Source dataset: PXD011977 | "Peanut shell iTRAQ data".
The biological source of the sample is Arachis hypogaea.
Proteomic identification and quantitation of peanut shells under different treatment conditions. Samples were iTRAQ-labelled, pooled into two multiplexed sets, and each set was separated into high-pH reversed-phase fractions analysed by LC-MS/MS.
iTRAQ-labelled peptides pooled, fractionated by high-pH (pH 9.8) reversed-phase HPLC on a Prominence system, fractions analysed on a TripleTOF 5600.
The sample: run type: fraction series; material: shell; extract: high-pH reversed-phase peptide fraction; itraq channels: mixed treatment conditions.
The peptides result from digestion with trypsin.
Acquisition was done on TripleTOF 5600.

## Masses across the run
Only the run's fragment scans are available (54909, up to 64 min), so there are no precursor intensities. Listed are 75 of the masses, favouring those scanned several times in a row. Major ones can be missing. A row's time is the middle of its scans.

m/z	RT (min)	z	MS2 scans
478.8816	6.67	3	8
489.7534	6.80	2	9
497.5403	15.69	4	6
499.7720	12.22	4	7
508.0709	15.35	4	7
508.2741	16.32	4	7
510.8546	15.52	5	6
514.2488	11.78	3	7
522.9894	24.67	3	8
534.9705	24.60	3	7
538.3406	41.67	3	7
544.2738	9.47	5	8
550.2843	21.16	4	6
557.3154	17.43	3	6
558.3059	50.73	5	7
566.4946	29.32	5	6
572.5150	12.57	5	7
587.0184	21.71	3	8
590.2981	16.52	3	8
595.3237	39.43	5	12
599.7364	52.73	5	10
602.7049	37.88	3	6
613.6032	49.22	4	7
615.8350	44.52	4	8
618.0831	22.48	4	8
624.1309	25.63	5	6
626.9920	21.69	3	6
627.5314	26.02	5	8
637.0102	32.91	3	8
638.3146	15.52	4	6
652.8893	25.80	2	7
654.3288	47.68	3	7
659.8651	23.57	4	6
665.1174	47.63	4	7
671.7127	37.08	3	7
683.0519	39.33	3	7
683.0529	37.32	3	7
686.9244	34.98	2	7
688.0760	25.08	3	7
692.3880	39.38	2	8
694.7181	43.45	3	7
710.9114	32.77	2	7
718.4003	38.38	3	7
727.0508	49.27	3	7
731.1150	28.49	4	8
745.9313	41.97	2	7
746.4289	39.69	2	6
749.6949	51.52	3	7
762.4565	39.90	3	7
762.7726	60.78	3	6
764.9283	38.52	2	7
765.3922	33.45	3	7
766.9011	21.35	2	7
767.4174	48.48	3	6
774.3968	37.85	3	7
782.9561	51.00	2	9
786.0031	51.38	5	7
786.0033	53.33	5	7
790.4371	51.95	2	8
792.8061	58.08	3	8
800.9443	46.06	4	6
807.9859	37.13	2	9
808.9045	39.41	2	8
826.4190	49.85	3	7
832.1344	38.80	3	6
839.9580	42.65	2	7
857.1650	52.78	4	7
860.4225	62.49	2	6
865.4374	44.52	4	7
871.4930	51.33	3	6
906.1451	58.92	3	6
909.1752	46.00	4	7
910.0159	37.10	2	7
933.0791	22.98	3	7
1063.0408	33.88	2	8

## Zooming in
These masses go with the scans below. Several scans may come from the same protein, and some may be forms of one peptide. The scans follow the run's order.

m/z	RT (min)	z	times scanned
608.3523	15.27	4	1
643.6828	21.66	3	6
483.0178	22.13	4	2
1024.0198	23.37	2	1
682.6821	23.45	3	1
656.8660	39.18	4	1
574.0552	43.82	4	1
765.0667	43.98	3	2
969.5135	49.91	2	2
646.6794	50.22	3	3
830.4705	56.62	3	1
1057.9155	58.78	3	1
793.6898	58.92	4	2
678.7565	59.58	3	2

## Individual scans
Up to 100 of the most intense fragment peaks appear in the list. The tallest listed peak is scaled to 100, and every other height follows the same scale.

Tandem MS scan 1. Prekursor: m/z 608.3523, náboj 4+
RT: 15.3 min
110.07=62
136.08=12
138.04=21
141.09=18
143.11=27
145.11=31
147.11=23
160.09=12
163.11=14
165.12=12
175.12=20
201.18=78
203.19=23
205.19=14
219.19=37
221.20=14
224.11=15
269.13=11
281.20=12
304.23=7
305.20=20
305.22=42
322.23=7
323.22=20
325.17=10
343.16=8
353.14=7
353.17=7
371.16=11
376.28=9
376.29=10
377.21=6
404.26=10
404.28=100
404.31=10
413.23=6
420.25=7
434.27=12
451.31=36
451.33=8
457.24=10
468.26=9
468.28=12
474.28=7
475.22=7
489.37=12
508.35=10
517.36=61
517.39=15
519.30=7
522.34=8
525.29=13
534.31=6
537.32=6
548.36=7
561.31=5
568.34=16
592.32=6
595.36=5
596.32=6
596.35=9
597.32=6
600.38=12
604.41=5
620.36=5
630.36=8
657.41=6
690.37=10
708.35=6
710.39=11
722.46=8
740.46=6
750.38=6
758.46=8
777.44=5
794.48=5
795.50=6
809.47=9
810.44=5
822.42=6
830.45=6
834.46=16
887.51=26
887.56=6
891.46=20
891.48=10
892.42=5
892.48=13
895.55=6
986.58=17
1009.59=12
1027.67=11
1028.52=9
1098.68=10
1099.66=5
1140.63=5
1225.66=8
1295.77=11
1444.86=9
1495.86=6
Candidate: [+304.2054]-VIPGSEVMNTASGK[+304.2054]K[+304.2054], probability 99%
Source protein: CAF17 C-terminal domain-containing protein (Ahy_B05g079077, A0A444Z8X5)
Matched peaks:
- b1, 404.28
- a2, 489.37
- b2, 517.36
- y6²⁺, 600.38
- y7²⁺, 657.41
- b5-H2O, 740.46
- b5, 758.46
- b6, 887.51
- b7, 986.58
- y4, 1027.67
- y7-H2O, 1295.77
- y8, 1444.86

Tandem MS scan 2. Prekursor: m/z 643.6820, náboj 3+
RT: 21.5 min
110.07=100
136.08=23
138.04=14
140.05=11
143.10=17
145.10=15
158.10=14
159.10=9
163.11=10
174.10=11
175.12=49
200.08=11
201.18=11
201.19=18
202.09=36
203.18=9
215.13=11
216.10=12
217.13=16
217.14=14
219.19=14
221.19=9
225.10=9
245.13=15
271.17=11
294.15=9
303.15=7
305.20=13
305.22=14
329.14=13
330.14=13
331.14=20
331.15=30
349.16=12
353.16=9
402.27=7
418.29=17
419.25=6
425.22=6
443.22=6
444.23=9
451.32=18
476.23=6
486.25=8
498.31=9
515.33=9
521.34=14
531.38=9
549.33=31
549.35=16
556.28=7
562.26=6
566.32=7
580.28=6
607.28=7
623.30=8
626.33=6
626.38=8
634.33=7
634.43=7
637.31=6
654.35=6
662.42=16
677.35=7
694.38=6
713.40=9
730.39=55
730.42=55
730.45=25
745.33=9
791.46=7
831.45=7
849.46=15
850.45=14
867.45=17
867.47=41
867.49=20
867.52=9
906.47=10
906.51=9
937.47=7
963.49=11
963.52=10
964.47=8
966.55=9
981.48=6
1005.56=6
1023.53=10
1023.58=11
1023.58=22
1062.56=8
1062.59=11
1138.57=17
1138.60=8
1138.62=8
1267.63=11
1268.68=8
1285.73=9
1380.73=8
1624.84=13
Candidate: [+304.2054]-PFIEDGVHSQNLIR, probability 99%
Source protein: 3-hydroxy-3-methylglutaryl coenzyme A reductase (Ahy_A07g031576, A0A445C4E1)
Matched peaks:
- immonium H, 110.07
- y1-NH3, 158.10
- y1, 175.12
- internal SQN, 330.14
- internal HSQ, 353.16
- b1, 402.27
- y4-NH3, 498.31
- y4, 515.33
- a2, 521.34
- b2, 549.33
- y11²⁺, 634.33
- a3, 634.43
- b3, 662.42
- y6-NH3, 713.40
- y6, 730.42
- b4, 791.46
- y7-H2O, 849.46
- y7-NH3, 850.45
- y7, 867.47
- b5, 906.51
- b6, 963.52
- y8, 966.55
- y9-H2O, 1005.56
- y9, 1023.58
- b7, 1062.59
- y10, 1138.60
- y11, 1267.63
- b9-H2O, 1268.68
- y12, 1380.73
- b12-NH3, 1624.84

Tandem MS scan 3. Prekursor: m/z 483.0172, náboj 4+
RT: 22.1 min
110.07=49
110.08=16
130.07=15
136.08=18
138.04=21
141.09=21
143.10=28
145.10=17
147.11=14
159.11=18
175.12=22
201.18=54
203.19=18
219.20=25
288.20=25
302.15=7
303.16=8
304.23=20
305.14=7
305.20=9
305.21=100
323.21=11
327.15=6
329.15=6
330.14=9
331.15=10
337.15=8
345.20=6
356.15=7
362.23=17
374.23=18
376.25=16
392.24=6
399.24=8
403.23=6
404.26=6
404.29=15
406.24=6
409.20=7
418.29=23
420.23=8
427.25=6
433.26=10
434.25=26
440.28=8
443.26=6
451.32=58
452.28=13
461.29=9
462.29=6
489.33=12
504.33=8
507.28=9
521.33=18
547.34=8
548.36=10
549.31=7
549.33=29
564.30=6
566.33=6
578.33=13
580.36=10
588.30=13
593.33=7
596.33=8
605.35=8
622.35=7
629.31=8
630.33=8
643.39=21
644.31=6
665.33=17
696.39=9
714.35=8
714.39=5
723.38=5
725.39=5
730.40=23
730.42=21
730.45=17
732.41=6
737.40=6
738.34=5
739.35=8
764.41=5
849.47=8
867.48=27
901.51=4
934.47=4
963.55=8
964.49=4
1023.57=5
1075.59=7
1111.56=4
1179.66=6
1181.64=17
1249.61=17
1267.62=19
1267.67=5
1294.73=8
The same neutral mass as scan 2, in a different charge state. The peaks in common include scan 2's b2, y1, y6, y7 and y9.
Candidate: [+304.2054]-PFIEDGVHSQNLIR, probability 90%
Source protein: 3-hydroxy-3-methylglutaryl coenzyme A reductase (Ahy_A07g031576, A0A445C4E1)
Matched peaks:
- immonium H, 110.07
- y1, 175.12
- y2, 288.20
- y7²⁺, 434.25
- b2, 549.33
- y5, 643.39
- y6, 730.42
- y13²⁺, 764.41
- y7-H2O, 849.47
- y7, 867.48
- y9, 1023.57
- b8-H2O, 1181.64

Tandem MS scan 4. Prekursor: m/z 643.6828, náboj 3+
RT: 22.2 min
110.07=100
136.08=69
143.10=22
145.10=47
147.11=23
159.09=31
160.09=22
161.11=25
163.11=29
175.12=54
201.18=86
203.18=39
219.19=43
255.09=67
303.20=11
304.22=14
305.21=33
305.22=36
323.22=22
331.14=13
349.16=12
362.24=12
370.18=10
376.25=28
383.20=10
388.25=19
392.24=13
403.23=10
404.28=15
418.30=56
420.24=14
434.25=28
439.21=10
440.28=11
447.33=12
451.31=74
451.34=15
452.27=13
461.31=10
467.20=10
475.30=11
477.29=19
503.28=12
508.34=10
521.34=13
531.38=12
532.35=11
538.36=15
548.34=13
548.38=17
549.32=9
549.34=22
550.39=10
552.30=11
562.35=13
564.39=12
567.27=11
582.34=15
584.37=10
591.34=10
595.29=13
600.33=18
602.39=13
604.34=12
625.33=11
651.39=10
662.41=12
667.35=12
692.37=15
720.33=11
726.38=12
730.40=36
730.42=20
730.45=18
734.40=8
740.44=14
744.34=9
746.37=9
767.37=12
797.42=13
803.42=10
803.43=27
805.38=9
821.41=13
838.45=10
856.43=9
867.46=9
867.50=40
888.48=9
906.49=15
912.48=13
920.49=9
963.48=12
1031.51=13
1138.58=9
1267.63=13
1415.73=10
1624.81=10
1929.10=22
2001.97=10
Same precursor as scan 2. The peaks in common include scan 2's b2, b3, b5, y1, y6, y7, y10 and y11.
Candidate: [+304.2054]-PFIEDGVHSQNLIR, probability 95%
Source protein: 3-hydroxy-3-methylglutaryl coenzyme A reductase (Ahy_A07g031576, A0A445C4E1)
Matched peaks:
- immonium H, 110.07
- y1, 175.12
- y7²⁺, 434.25
- y9-H2O²⁺, 503.28
- a2, 521.34
- b2, 549.34
- b8²⁺, 600.33
- y11-H2O²⁺, 625.33
- b3, 662.41
- y6, 730.42
- y7, 867.46
- b5-H2O, 888.48
- b5, 906.49
- y10, 1138.58
- y11, 1267.63
- b12-NH3, 1624.81

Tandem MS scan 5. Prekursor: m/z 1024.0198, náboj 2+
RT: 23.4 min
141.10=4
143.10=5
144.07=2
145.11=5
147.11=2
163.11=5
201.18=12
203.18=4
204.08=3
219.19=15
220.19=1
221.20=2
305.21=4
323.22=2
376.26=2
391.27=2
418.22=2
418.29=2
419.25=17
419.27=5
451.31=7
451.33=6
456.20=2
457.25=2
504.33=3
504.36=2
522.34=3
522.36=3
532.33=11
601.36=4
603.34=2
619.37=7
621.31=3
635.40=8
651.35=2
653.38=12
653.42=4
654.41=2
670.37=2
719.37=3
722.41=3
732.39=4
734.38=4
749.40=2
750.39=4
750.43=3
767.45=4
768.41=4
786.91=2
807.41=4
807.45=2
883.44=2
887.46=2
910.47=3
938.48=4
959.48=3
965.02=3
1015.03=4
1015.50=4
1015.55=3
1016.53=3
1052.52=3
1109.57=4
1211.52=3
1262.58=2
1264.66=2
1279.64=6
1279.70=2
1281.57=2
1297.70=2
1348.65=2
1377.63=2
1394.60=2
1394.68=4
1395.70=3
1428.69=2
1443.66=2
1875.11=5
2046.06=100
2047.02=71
Candidate: [+304.2054]-NISMGMNLNN[+0.9840]MAK[+304.2054], probability 65%; else [+304.2054]-NISMGMNLN[+0.9840]NMAK[+304.2054], probability 25%
Positional isomers that this scan does not fully resolve.
Source protein: DNA sliding clamp PCNA (Ahy_A06g026732, A0A445CLH1)
Matched peaks, taking the likeliest candidate:
- cleaved tag, 305.21
- a1, 391.27
- y1, 451.31
- y2, 522.36
- b2, 532.33
- b3-H2O, 601.36
- b3, 619.37
- b4, 750.43
- y4, 768.41
- a6, 910.47
- b6, 938.48
- precursor-H2O²⁺, 1015.03
- b7, 1052.52
- b9, 1279.64
- b10-NH3, 1377.63
- b10, 1394.68
- y10, 1428.69

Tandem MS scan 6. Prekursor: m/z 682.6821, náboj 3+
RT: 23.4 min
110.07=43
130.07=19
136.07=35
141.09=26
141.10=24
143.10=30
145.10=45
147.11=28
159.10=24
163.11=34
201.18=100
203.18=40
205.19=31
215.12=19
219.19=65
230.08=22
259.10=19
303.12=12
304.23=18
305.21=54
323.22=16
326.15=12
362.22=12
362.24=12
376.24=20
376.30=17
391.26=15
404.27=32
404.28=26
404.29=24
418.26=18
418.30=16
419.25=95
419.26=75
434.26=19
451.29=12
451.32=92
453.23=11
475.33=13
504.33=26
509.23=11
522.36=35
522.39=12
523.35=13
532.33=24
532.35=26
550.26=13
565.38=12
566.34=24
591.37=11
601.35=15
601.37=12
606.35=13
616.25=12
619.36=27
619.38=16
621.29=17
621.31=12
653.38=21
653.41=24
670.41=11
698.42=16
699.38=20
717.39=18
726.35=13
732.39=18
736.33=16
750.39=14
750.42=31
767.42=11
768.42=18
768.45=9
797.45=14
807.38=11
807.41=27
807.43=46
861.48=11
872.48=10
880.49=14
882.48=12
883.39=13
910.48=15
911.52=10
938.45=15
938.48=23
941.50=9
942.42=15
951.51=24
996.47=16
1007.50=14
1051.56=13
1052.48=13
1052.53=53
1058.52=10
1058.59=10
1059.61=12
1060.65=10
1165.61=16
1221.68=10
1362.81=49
Candidate: [+304.2054]-NISMGMNLNNMAK[+304.2054], probability 90%
Source protein: DNA sliding clamp PCNA (Ahy_A06g026732, A0A445CLH1)
Matched peaks:
- internal GMN, 303.12
- a1, 391.26
- b1, 419.26
- y1, 451.32
- y2, 522.36
- b2, 532.35
- a3, 591.37
- b3-H2O, 601.35
- b3, 619.36
- y3, 653.41
- b4-H2O, 732.39
- b4, 750.42
- y4, 767.42
- b5, 807.43
- b6, 938.48
- b7, 1052.53
- b8, 1165.61

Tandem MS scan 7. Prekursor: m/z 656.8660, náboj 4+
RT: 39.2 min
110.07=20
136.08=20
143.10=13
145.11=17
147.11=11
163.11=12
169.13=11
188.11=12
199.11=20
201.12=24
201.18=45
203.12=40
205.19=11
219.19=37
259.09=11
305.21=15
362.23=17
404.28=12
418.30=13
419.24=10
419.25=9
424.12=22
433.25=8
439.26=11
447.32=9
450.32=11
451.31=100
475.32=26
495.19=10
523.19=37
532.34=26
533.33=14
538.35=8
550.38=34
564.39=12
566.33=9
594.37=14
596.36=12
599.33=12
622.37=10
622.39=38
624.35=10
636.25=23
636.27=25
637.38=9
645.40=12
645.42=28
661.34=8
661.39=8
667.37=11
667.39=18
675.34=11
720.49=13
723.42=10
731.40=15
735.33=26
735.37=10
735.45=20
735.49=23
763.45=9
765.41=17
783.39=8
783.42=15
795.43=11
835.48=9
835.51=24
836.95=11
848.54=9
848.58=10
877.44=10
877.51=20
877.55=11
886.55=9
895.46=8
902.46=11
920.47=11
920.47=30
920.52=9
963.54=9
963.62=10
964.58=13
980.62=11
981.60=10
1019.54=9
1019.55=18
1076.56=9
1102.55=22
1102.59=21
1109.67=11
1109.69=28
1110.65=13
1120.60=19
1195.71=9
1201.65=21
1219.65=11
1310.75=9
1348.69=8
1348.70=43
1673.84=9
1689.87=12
Candidate: [+304.2054]-LDYSHVTVELQTVDGLVK[+304.2054], probability 99%
Source protein: Carbohydrate-binding-like fold protein (Ahy_B06g080698, A0A444YIW5)
Matched peaks:
- immonium H, 110.07
- immonium Y, 136.08
- b1, 418.30
- b2, 533.33
- y2, 550.38
- y4, 720.49
- b10²⁺, 731.40
- b4-H2O, 765.41
- b4, 783.42
- b11²⁺, 795.43
- y5, 835.51
- b12-H2O²⁺, 836.95
- b5-H2O, 902.46
- b5, 920.47
- b6, 1019.55
- b7-H2O, 1102.59
- b7, 1120.60
- b8-H2O, 1201.65
- b8, 1219.65
- b9, 1348.70
- b12-NH3, 1673.84

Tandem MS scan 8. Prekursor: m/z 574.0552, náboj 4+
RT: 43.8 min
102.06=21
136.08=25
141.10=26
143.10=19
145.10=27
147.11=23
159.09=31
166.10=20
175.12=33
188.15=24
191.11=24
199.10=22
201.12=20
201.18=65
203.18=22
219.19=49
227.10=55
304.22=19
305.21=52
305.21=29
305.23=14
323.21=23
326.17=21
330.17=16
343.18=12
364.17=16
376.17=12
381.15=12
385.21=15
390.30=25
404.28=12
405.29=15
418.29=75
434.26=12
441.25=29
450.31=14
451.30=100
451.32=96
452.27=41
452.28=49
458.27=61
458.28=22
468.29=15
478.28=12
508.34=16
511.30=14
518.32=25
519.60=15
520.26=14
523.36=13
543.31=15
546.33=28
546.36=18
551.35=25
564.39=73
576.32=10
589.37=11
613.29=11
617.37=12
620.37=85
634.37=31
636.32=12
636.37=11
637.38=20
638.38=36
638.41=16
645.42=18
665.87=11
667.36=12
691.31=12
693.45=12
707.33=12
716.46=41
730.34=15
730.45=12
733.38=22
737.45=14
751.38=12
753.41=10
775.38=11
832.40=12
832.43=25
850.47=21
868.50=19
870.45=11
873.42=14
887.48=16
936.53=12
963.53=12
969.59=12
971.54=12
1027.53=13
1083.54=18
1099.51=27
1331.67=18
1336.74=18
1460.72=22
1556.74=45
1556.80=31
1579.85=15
Candidate: [+304.2054]-FVSVPEVMEEIRDPVSR, probability 99%
Source protein: RNA-binding protein NOB1 (Ahy_B02g061419, A0A445AL13)
Matched peaks:
- y1, 175.12
- cleaved tag, 305.21
- y4-NH3, 441.25
- b1, 452.28
- y4, 458.27
- y13³⁺, 519.60
- a2, 523.36
- b2, 551.35
- b3-H2O, 620.37
- b3, 638.38
- b4, 737.45
- b6, 963.53
- y8, 971.54
- y9-NH3, 1083.54
- y13, 1556.80

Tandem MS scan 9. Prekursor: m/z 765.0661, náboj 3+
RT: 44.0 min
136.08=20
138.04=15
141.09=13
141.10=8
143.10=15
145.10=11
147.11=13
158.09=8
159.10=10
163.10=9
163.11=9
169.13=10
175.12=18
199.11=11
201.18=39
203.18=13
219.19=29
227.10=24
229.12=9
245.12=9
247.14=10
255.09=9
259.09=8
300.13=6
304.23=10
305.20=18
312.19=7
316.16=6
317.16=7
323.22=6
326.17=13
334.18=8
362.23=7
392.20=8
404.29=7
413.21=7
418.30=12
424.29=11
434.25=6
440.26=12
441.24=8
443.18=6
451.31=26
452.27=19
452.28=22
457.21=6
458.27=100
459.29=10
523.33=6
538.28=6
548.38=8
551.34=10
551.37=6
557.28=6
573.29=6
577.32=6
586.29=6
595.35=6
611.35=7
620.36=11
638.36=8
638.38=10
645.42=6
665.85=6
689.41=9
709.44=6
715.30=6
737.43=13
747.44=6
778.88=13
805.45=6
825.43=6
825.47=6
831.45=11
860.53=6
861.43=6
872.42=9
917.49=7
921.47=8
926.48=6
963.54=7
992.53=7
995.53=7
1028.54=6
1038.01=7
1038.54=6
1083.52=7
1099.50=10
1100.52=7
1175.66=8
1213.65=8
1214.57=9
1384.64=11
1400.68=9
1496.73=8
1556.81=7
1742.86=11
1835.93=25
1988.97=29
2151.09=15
The same neutral mass as scan 8, at another charge and at about the same time. Recurring here: that scan's b1, b2, b3, b6, y1 and y4.
Candidate: [+304.2054]-FVSVPEVMEEIRDPVSR, probability 90%
Source protein: RNA-binding protein NOB1 (Ahy_B02g061419, A0A445AL13)
Matched peaks:
- y1-NH3, 158.09
- y1, 175.12
- y2-NH3, 245.12
- internal VPE, 326.17
- a1, 424.29
- y4-H2O, 440.26
- y4-NH3, 441.24
- b1, 452.28
- internal PEVM, 457.21
- y4, 458.27
- b2, 551.34
- y5, 573.29
- b3-H2O, 620.36
- b3, 638.38
- y11²⁺, 665.85
- y13²⁺, 778.88
- y7-NH3, 825.47
- y16²⁺, 921.47
- b6, 963.54
- y9-NH3, 1083.52
- b8-H2O, 1175.66
- y10-NH3, 1214.57
- y15, 1742.86
- b13, 1835.93

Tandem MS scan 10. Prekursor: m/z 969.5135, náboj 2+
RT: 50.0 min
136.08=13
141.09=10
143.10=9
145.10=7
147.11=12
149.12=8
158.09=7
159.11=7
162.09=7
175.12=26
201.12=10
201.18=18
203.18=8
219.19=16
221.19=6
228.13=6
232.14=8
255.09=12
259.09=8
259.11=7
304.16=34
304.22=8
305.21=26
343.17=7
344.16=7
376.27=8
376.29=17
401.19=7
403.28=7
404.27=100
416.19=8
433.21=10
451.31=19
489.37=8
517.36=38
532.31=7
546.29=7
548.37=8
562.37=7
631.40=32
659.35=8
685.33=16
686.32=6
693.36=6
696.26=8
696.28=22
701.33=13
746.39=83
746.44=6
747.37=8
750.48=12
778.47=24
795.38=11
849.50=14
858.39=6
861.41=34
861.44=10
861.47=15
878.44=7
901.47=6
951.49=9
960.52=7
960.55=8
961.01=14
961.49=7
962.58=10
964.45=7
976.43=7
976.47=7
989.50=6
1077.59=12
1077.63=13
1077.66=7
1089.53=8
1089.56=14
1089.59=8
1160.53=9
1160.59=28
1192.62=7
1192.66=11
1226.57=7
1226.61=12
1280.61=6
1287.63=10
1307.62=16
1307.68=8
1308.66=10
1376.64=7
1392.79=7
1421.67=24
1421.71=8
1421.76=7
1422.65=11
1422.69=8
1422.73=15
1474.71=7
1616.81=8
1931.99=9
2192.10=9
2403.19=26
Candidate: [+304.2054]-VLNFAIDDSILEER, probability 99%
Source protein: adenylate kinase (Ahy_A01g002415, A0A445ER63)
Matched peaks:
- y1-NH3, 158.09
- y1, 175.12
- y2, 304.16
- a1, 376.29
- b1, 404.27
- y3, 433.21
- a2, 489.37
- b2, 517.36
- y4, 546.29
- b3, 631.40
- y6, 746.39
- b4, 778.47
- b5, 849.50
- y7, 861.44
- precursor-H2O²⁺, 960.52
- precursor-NH3²⁺, 961.01
- y8, 976.47
- b7, 1077.63
- y9, 1089.56
- y10, 1160.59
- b8, 1192.66
- y11, 1307.62
- b10, 1392.79
- y12, 1421.71

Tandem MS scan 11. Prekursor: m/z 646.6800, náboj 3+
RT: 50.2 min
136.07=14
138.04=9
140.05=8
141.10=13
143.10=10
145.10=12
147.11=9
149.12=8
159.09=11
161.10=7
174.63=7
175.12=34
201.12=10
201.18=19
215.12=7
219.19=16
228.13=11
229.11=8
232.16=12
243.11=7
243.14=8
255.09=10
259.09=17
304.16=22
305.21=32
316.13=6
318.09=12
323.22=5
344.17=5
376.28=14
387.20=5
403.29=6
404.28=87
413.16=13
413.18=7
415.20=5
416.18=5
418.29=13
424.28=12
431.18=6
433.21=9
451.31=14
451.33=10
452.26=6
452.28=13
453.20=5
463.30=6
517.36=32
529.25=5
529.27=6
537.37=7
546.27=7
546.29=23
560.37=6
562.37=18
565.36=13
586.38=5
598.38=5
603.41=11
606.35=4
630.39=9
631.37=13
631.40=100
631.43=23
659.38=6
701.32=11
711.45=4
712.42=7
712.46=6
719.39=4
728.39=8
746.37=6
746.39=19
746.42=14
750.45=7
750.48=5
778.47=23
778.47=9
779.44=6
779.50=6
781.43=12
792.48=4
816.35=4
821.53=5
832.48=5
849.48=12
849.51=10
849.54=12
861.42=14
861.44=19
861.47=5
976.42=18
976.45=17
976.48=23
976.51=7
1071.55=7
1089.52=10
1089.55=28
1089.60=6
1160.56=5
Same neutral mass as scan 10, at another charge and at about the same time. Recurring here: scan 10's b5, y1, y2, y3, y4, y6, y7 and y9.
Candidate: [+304.2054]-VLNFAIDDSILEER, probability 99%
Source protein: adenylate kinase (Ahy_A01g002415, A0A445ER63)
Matched peaks:
- y1, 175.12
- y2, 304.16
- internal DDS, 318.09
- a1, 376.28
- b1, 404.28
- y3-NH3, 416.18
- y3, 433.21
- b2, 517.36
- y4-NH3, 529.27
- y4, 546.29
- a3, 603.41
- b3, 631.40
- y5, 659.38
- y6-H2O, 728.39
- y6, 746.39
- b4, 778.47
- b5-NH3, 832.48
- b5, 849.51
- y7, 861.44
- y8, 976.45
- y9-H2O, 1071.55
- y9, 1089.55
- y10, 1160.56

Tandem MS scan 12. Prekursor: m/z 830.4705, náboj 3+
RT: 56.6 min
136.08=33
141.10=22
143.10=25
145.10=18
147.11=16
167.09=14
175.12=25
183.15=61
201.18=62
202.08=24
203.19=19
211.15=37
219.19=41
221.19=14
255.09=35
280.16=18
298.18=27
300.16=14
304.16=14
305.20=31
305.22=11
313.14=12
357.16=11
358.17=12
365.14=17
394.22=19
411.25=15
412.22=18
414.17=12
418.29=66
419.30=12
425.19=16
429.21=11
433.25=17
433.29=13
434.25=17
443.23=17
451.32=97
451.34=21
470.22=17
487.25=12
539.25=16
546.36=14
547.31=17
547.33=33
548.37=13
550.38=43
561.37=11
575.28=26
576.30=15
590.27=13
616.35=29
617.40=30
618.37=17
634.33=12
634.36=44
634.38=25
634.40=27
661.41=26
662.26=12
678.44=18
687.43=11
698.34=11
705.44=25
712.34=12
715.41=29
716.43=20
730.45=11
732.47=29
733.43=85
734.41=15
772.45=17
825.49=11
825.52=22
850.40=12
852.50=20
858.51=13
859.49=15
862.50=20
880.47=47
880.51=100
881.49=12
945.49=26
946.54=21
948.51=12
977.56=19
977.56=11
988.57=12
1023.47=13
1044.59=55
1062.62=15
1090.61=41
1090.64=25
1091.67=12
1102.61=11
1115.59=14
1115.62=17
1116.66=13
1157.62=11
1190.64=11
Candidate: [+304.2054]-IESVFPLPISNYFQVK[+304.2054], probability 99%
Source protein: Carbohydrate-binding-like fold protein (Ahy_B06g080698, A0A444YIW5)
Matched peaks:
- immonium Y, 136.08
- internal PIS-H2O, 280.16
- internal PIS, 298.18
- internal PISN, 412.22
- y1, 451.32
- b2, 547.33
- y2, 550.38
- internal PISNY, 575.28
- b3-H2O, 616.35
- b3, 634.38
- y3-NH3, 661.41
- y3, 678.44
- a4, 705.44
- b4, 733.43
- y4, 825.52
- b5-H2O, 862.50
- b5, 880.51
- b6, 977.56
- y5, 988.57
- b7, 1090.64
- y6, 1102.61

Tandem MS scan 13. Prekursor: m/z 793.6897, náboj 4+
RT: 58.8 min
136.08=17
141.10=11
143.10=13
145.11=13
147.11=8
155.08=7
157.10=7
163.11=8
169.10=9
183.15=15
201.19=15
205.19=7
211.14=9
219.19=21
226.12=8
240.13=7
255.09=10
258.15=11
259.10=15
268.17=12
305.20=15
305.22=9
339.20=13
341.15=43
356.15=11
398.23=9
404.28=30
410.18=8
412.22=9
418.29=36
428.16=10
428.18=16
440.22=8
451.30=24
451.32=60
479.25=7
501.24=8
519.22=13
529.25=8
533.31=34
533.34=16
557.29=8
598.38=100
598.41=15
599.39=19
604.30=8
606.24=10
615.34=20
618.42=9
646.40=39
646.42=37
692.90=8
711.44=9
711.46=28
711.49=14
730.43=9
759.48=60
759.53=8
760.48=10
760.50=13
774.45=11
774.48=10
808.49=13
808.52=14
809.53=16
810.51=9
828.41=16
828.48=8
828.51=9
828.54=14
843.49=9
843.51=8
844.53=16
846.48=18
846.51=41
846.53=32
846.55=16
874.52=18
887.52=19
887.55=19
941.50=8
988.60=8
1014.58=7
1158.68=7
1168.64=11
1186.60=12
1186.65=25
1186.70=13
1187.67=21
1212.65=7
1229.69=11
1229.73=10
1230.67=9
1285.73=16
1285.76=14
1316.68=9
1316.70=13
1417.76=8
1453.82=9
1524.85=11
Candidate: [+304.2054]-VELLSPAGDVVSAVLTSPSGNYLFK[+304.2054], probability 99%
Source protein: Carbohydrate-binding-like fold protein (Ahy_B06g080698, A0A444YIW5)
Matched peaks:
- immonium Y, 136.08
- internal PAG, 226.12
- internal PAGD, 341.15
- internal PSGN, 356.15
- b1, 404.28
- y1, 451.32
- internal PSGNY, 519.22
- b2, 533.31
- y2, 598.38
- y8²⁺, 615.34
- a3, 618.42
- b3, 646.42
- y3, 711.46
- b4, 759.48
- b5-H2O, 828.51
- b5, 846.53
- y4, 874.52
- y5, 988.60
- b9-H2O, 1168.64
- b9, 1186.65
- y8-NH3, 1212.65
- y8, 1229.69
- b10, 1285.73
- y9, 1316.70
- y10, 1417.76
- b12-H2O, 1453.82
- b13-H2O, 1524.85

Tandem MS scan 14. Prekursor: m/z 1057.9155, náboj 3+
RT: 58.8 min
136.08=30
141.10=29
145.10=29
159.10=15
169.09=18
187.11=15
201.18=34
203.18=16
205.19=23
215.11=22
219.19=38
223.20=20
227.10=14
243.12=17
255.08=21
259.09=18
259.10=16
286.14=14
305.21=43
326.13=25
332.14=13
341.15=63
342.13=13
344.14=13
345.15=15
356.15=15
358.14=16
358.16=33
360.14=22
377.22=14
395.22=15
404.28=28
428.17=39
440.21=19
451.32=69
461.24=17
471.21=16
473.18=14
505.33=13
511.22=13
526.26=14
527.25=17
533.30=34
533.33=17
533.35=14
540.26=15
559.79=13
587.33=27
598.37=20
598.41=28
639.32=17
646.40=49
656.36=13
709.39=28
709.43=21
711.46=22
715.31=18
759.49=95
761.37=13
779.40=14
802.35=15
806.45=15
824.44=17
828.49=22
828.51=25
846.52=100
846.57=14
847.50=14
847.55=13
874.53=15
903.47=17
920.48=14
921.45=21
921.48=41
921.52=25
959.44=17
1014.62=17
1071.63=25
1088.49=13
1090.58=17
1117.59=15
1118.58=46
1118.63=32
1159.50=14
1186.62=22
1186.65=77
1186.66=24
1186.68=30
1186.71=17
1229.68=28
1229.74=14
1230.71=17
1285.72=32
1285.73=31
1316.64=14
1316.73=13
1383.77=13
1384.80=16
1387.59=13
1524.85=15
Same neutral mass as scan 13, at another charge and at about the same time. The peaks in common include scan 13's b5, b9, b10, y1, y3, y4, y8 and y9.
Candidate: [+304.2054]-VELLSPAGDVVSAVLTSPSGNYLFK[+304.2054], probability 99%
Source protein: Carbohydrate-binding-like fold protein (Ahy_B06g080698, A0A444YIW5)
Matched peaks:
- immonium Y, 136.08
- internal TSP, 286.14
- internal PAGD, 341.15
- b1, 404.28
- y1, 451.32
- a2, 505.33
- b2, 533.33
- b3, 646.40
- y10²⁺, 709.39
- y3, 711.46
- b4, 759.49
- y12-H2O²⁺, 806.45
- b5-H2O, 828.51
- b5, 846.52
- y4, 874.53
- b7, 1014.62
- b8, 1071.63
- b9, 1186.66
- y8, 1229.68
- b10, 1285.73
- y9, 1316.73
- b11, 1384.80
- b13-H2O, 1524.85

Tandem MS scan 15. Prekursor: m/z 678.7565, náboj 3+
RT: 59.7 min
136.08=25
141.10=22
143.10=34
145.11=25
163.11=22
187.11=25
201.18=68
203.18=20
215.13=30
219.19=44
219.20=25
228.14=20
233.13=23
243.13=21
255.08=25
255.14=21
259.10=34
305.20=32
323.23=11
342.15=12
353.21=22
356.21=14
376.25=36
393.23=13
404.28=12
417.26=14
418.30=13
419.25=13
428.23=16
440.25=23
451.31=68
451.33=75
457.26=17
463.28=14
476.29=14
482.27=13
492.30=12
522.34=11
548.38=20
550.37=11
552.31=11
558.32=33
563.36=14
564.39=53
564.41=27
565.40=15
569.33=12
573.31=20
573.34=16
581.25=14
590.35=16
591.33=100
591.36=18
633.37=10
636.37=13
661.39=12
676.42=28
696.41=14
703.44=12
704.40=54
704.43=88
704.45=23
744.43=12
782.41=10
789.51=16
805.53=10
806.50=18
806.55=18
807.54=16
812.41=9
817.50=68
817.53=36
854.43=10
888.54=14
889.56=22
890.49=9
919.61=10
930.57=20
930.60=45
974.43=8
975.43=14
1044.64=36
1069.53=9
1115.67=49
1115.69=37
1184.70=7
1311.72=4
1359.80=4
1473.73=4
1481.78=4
Candidate: [+304.2054]-ASQLLLNAIEILK[+304.2054], probability 99%
Source protein: DNA-directed RNA polymerase RpoA/D/Rpb3-type domain-containing protein (Ahy_A04g020182, A0A444ZJ00)
Matched peaks:
- b1, 376.25
- y5-H2O²⁺, 451.31
- b2, 463.28
- y2, 564.41
- b3, 591.33
- b4, 704.43
- y4-NH3, 789.51
- b5, 817.50
- y5, 919.61
- b6, 930.60
- b7, 1044.64
- b8, 1115.67

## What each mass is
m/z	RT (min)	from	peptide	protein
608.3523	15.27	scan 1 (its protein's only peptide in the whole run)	[+304.2054]-VIPGSEVMNTASGK[+304.2054]K[+304.2054]	CAF17 C-terminal domain-containing protein (A0A444Z8X5) (rests on one peptide)
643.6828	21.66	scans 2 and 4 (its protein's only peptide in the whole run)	[+304.2054]-PFIEDGVHSQNLIR	3-hydroxy-3-methylglutaryl coenzyme A reductase (A0A445C4E1) (rests on one peptide)
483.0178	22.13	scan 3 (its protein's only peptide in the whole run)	[+304.2054]-PFIEDGVHSQNLIR	3-hydroxy-3-methylglutaryl coenzyme A reductase (A0A445C4E1) (rests on one peptide)
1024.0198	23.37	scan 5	[+304.2054]-NISMGMNLNN[+0.9840]MAK[+304.2054] (site uncertain)	DNA sliding clamp PCNA (A0A445CLH1)
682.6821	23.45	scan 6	[+304.2054]-NISMGMNLNNMAK[+304.2054]	DNA sliding clamp PCNA (A0A445CLH1)
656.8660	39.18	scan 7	[+304.2054]-LDYSHVTVELQTVDGLVK[+304.2054]	Carbohydrate-binding-like fold protein (A0A444YIW5)
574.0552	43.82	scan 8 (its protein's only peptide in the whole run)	[+304.2054]-FVSVPEVMEEIRDPVSR	RNA-binding protein NOB1 (A0A445AL13) (rests on one peptide)
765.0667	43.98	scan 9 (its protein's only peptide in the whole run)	[+304.2054]-FVSVPEVMEEIRDPVSR	RNA-binding protein NOB1 (A0A445AL13) (rests on one peptide)
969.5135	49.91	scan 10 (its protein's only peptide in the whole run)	[+304.2054]-VLNFAIDDSILEER	adenylate kinase (A0A445ER63) (rests on one peptide)
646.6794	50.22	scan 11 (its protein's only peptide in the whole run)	[+304.2054]-VLNFAIDDSILEER	adenylate kinase (A0A445ER63) (rests on one peptide)
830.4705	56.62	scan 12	[+304.2054]-IESVFPLPISNYFQVK[+304.2054]	Carbohydrate-binding-like fold protein (A0A444YIW5)
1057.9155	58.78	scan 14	[+304.2054]-VELLSPAGDVVSAVLTSPSGNYLFK[+304.2054]	Carbohydrate-binding-like fold protein (A0A444YIW5)
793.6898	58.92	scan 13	[+304.2054]-VELLSPAGDVVSAVLTSPSGNYLFK[+304.2054]	Carbohydrate-binding-like fold protein (A0A444YIW5)
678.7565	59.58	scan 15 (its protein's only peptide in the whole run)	[+304.2054]-ASQLLLNAIEILK[+304.2054]	DNA-directed RNA polymerase RpoA/D/Rpb3-type domain-containing protein (A0A444ZJ00) (rests on one peptide)

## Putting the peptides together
- Scans 7, 12, 13 and 14: 3 peptides of Carbohydrate-binding-like fold protein (Ahy_B06g080698, A0A444YIW5). These scans cover residues 50-67, 154-178 and 1067-1082 of its 1193 residues.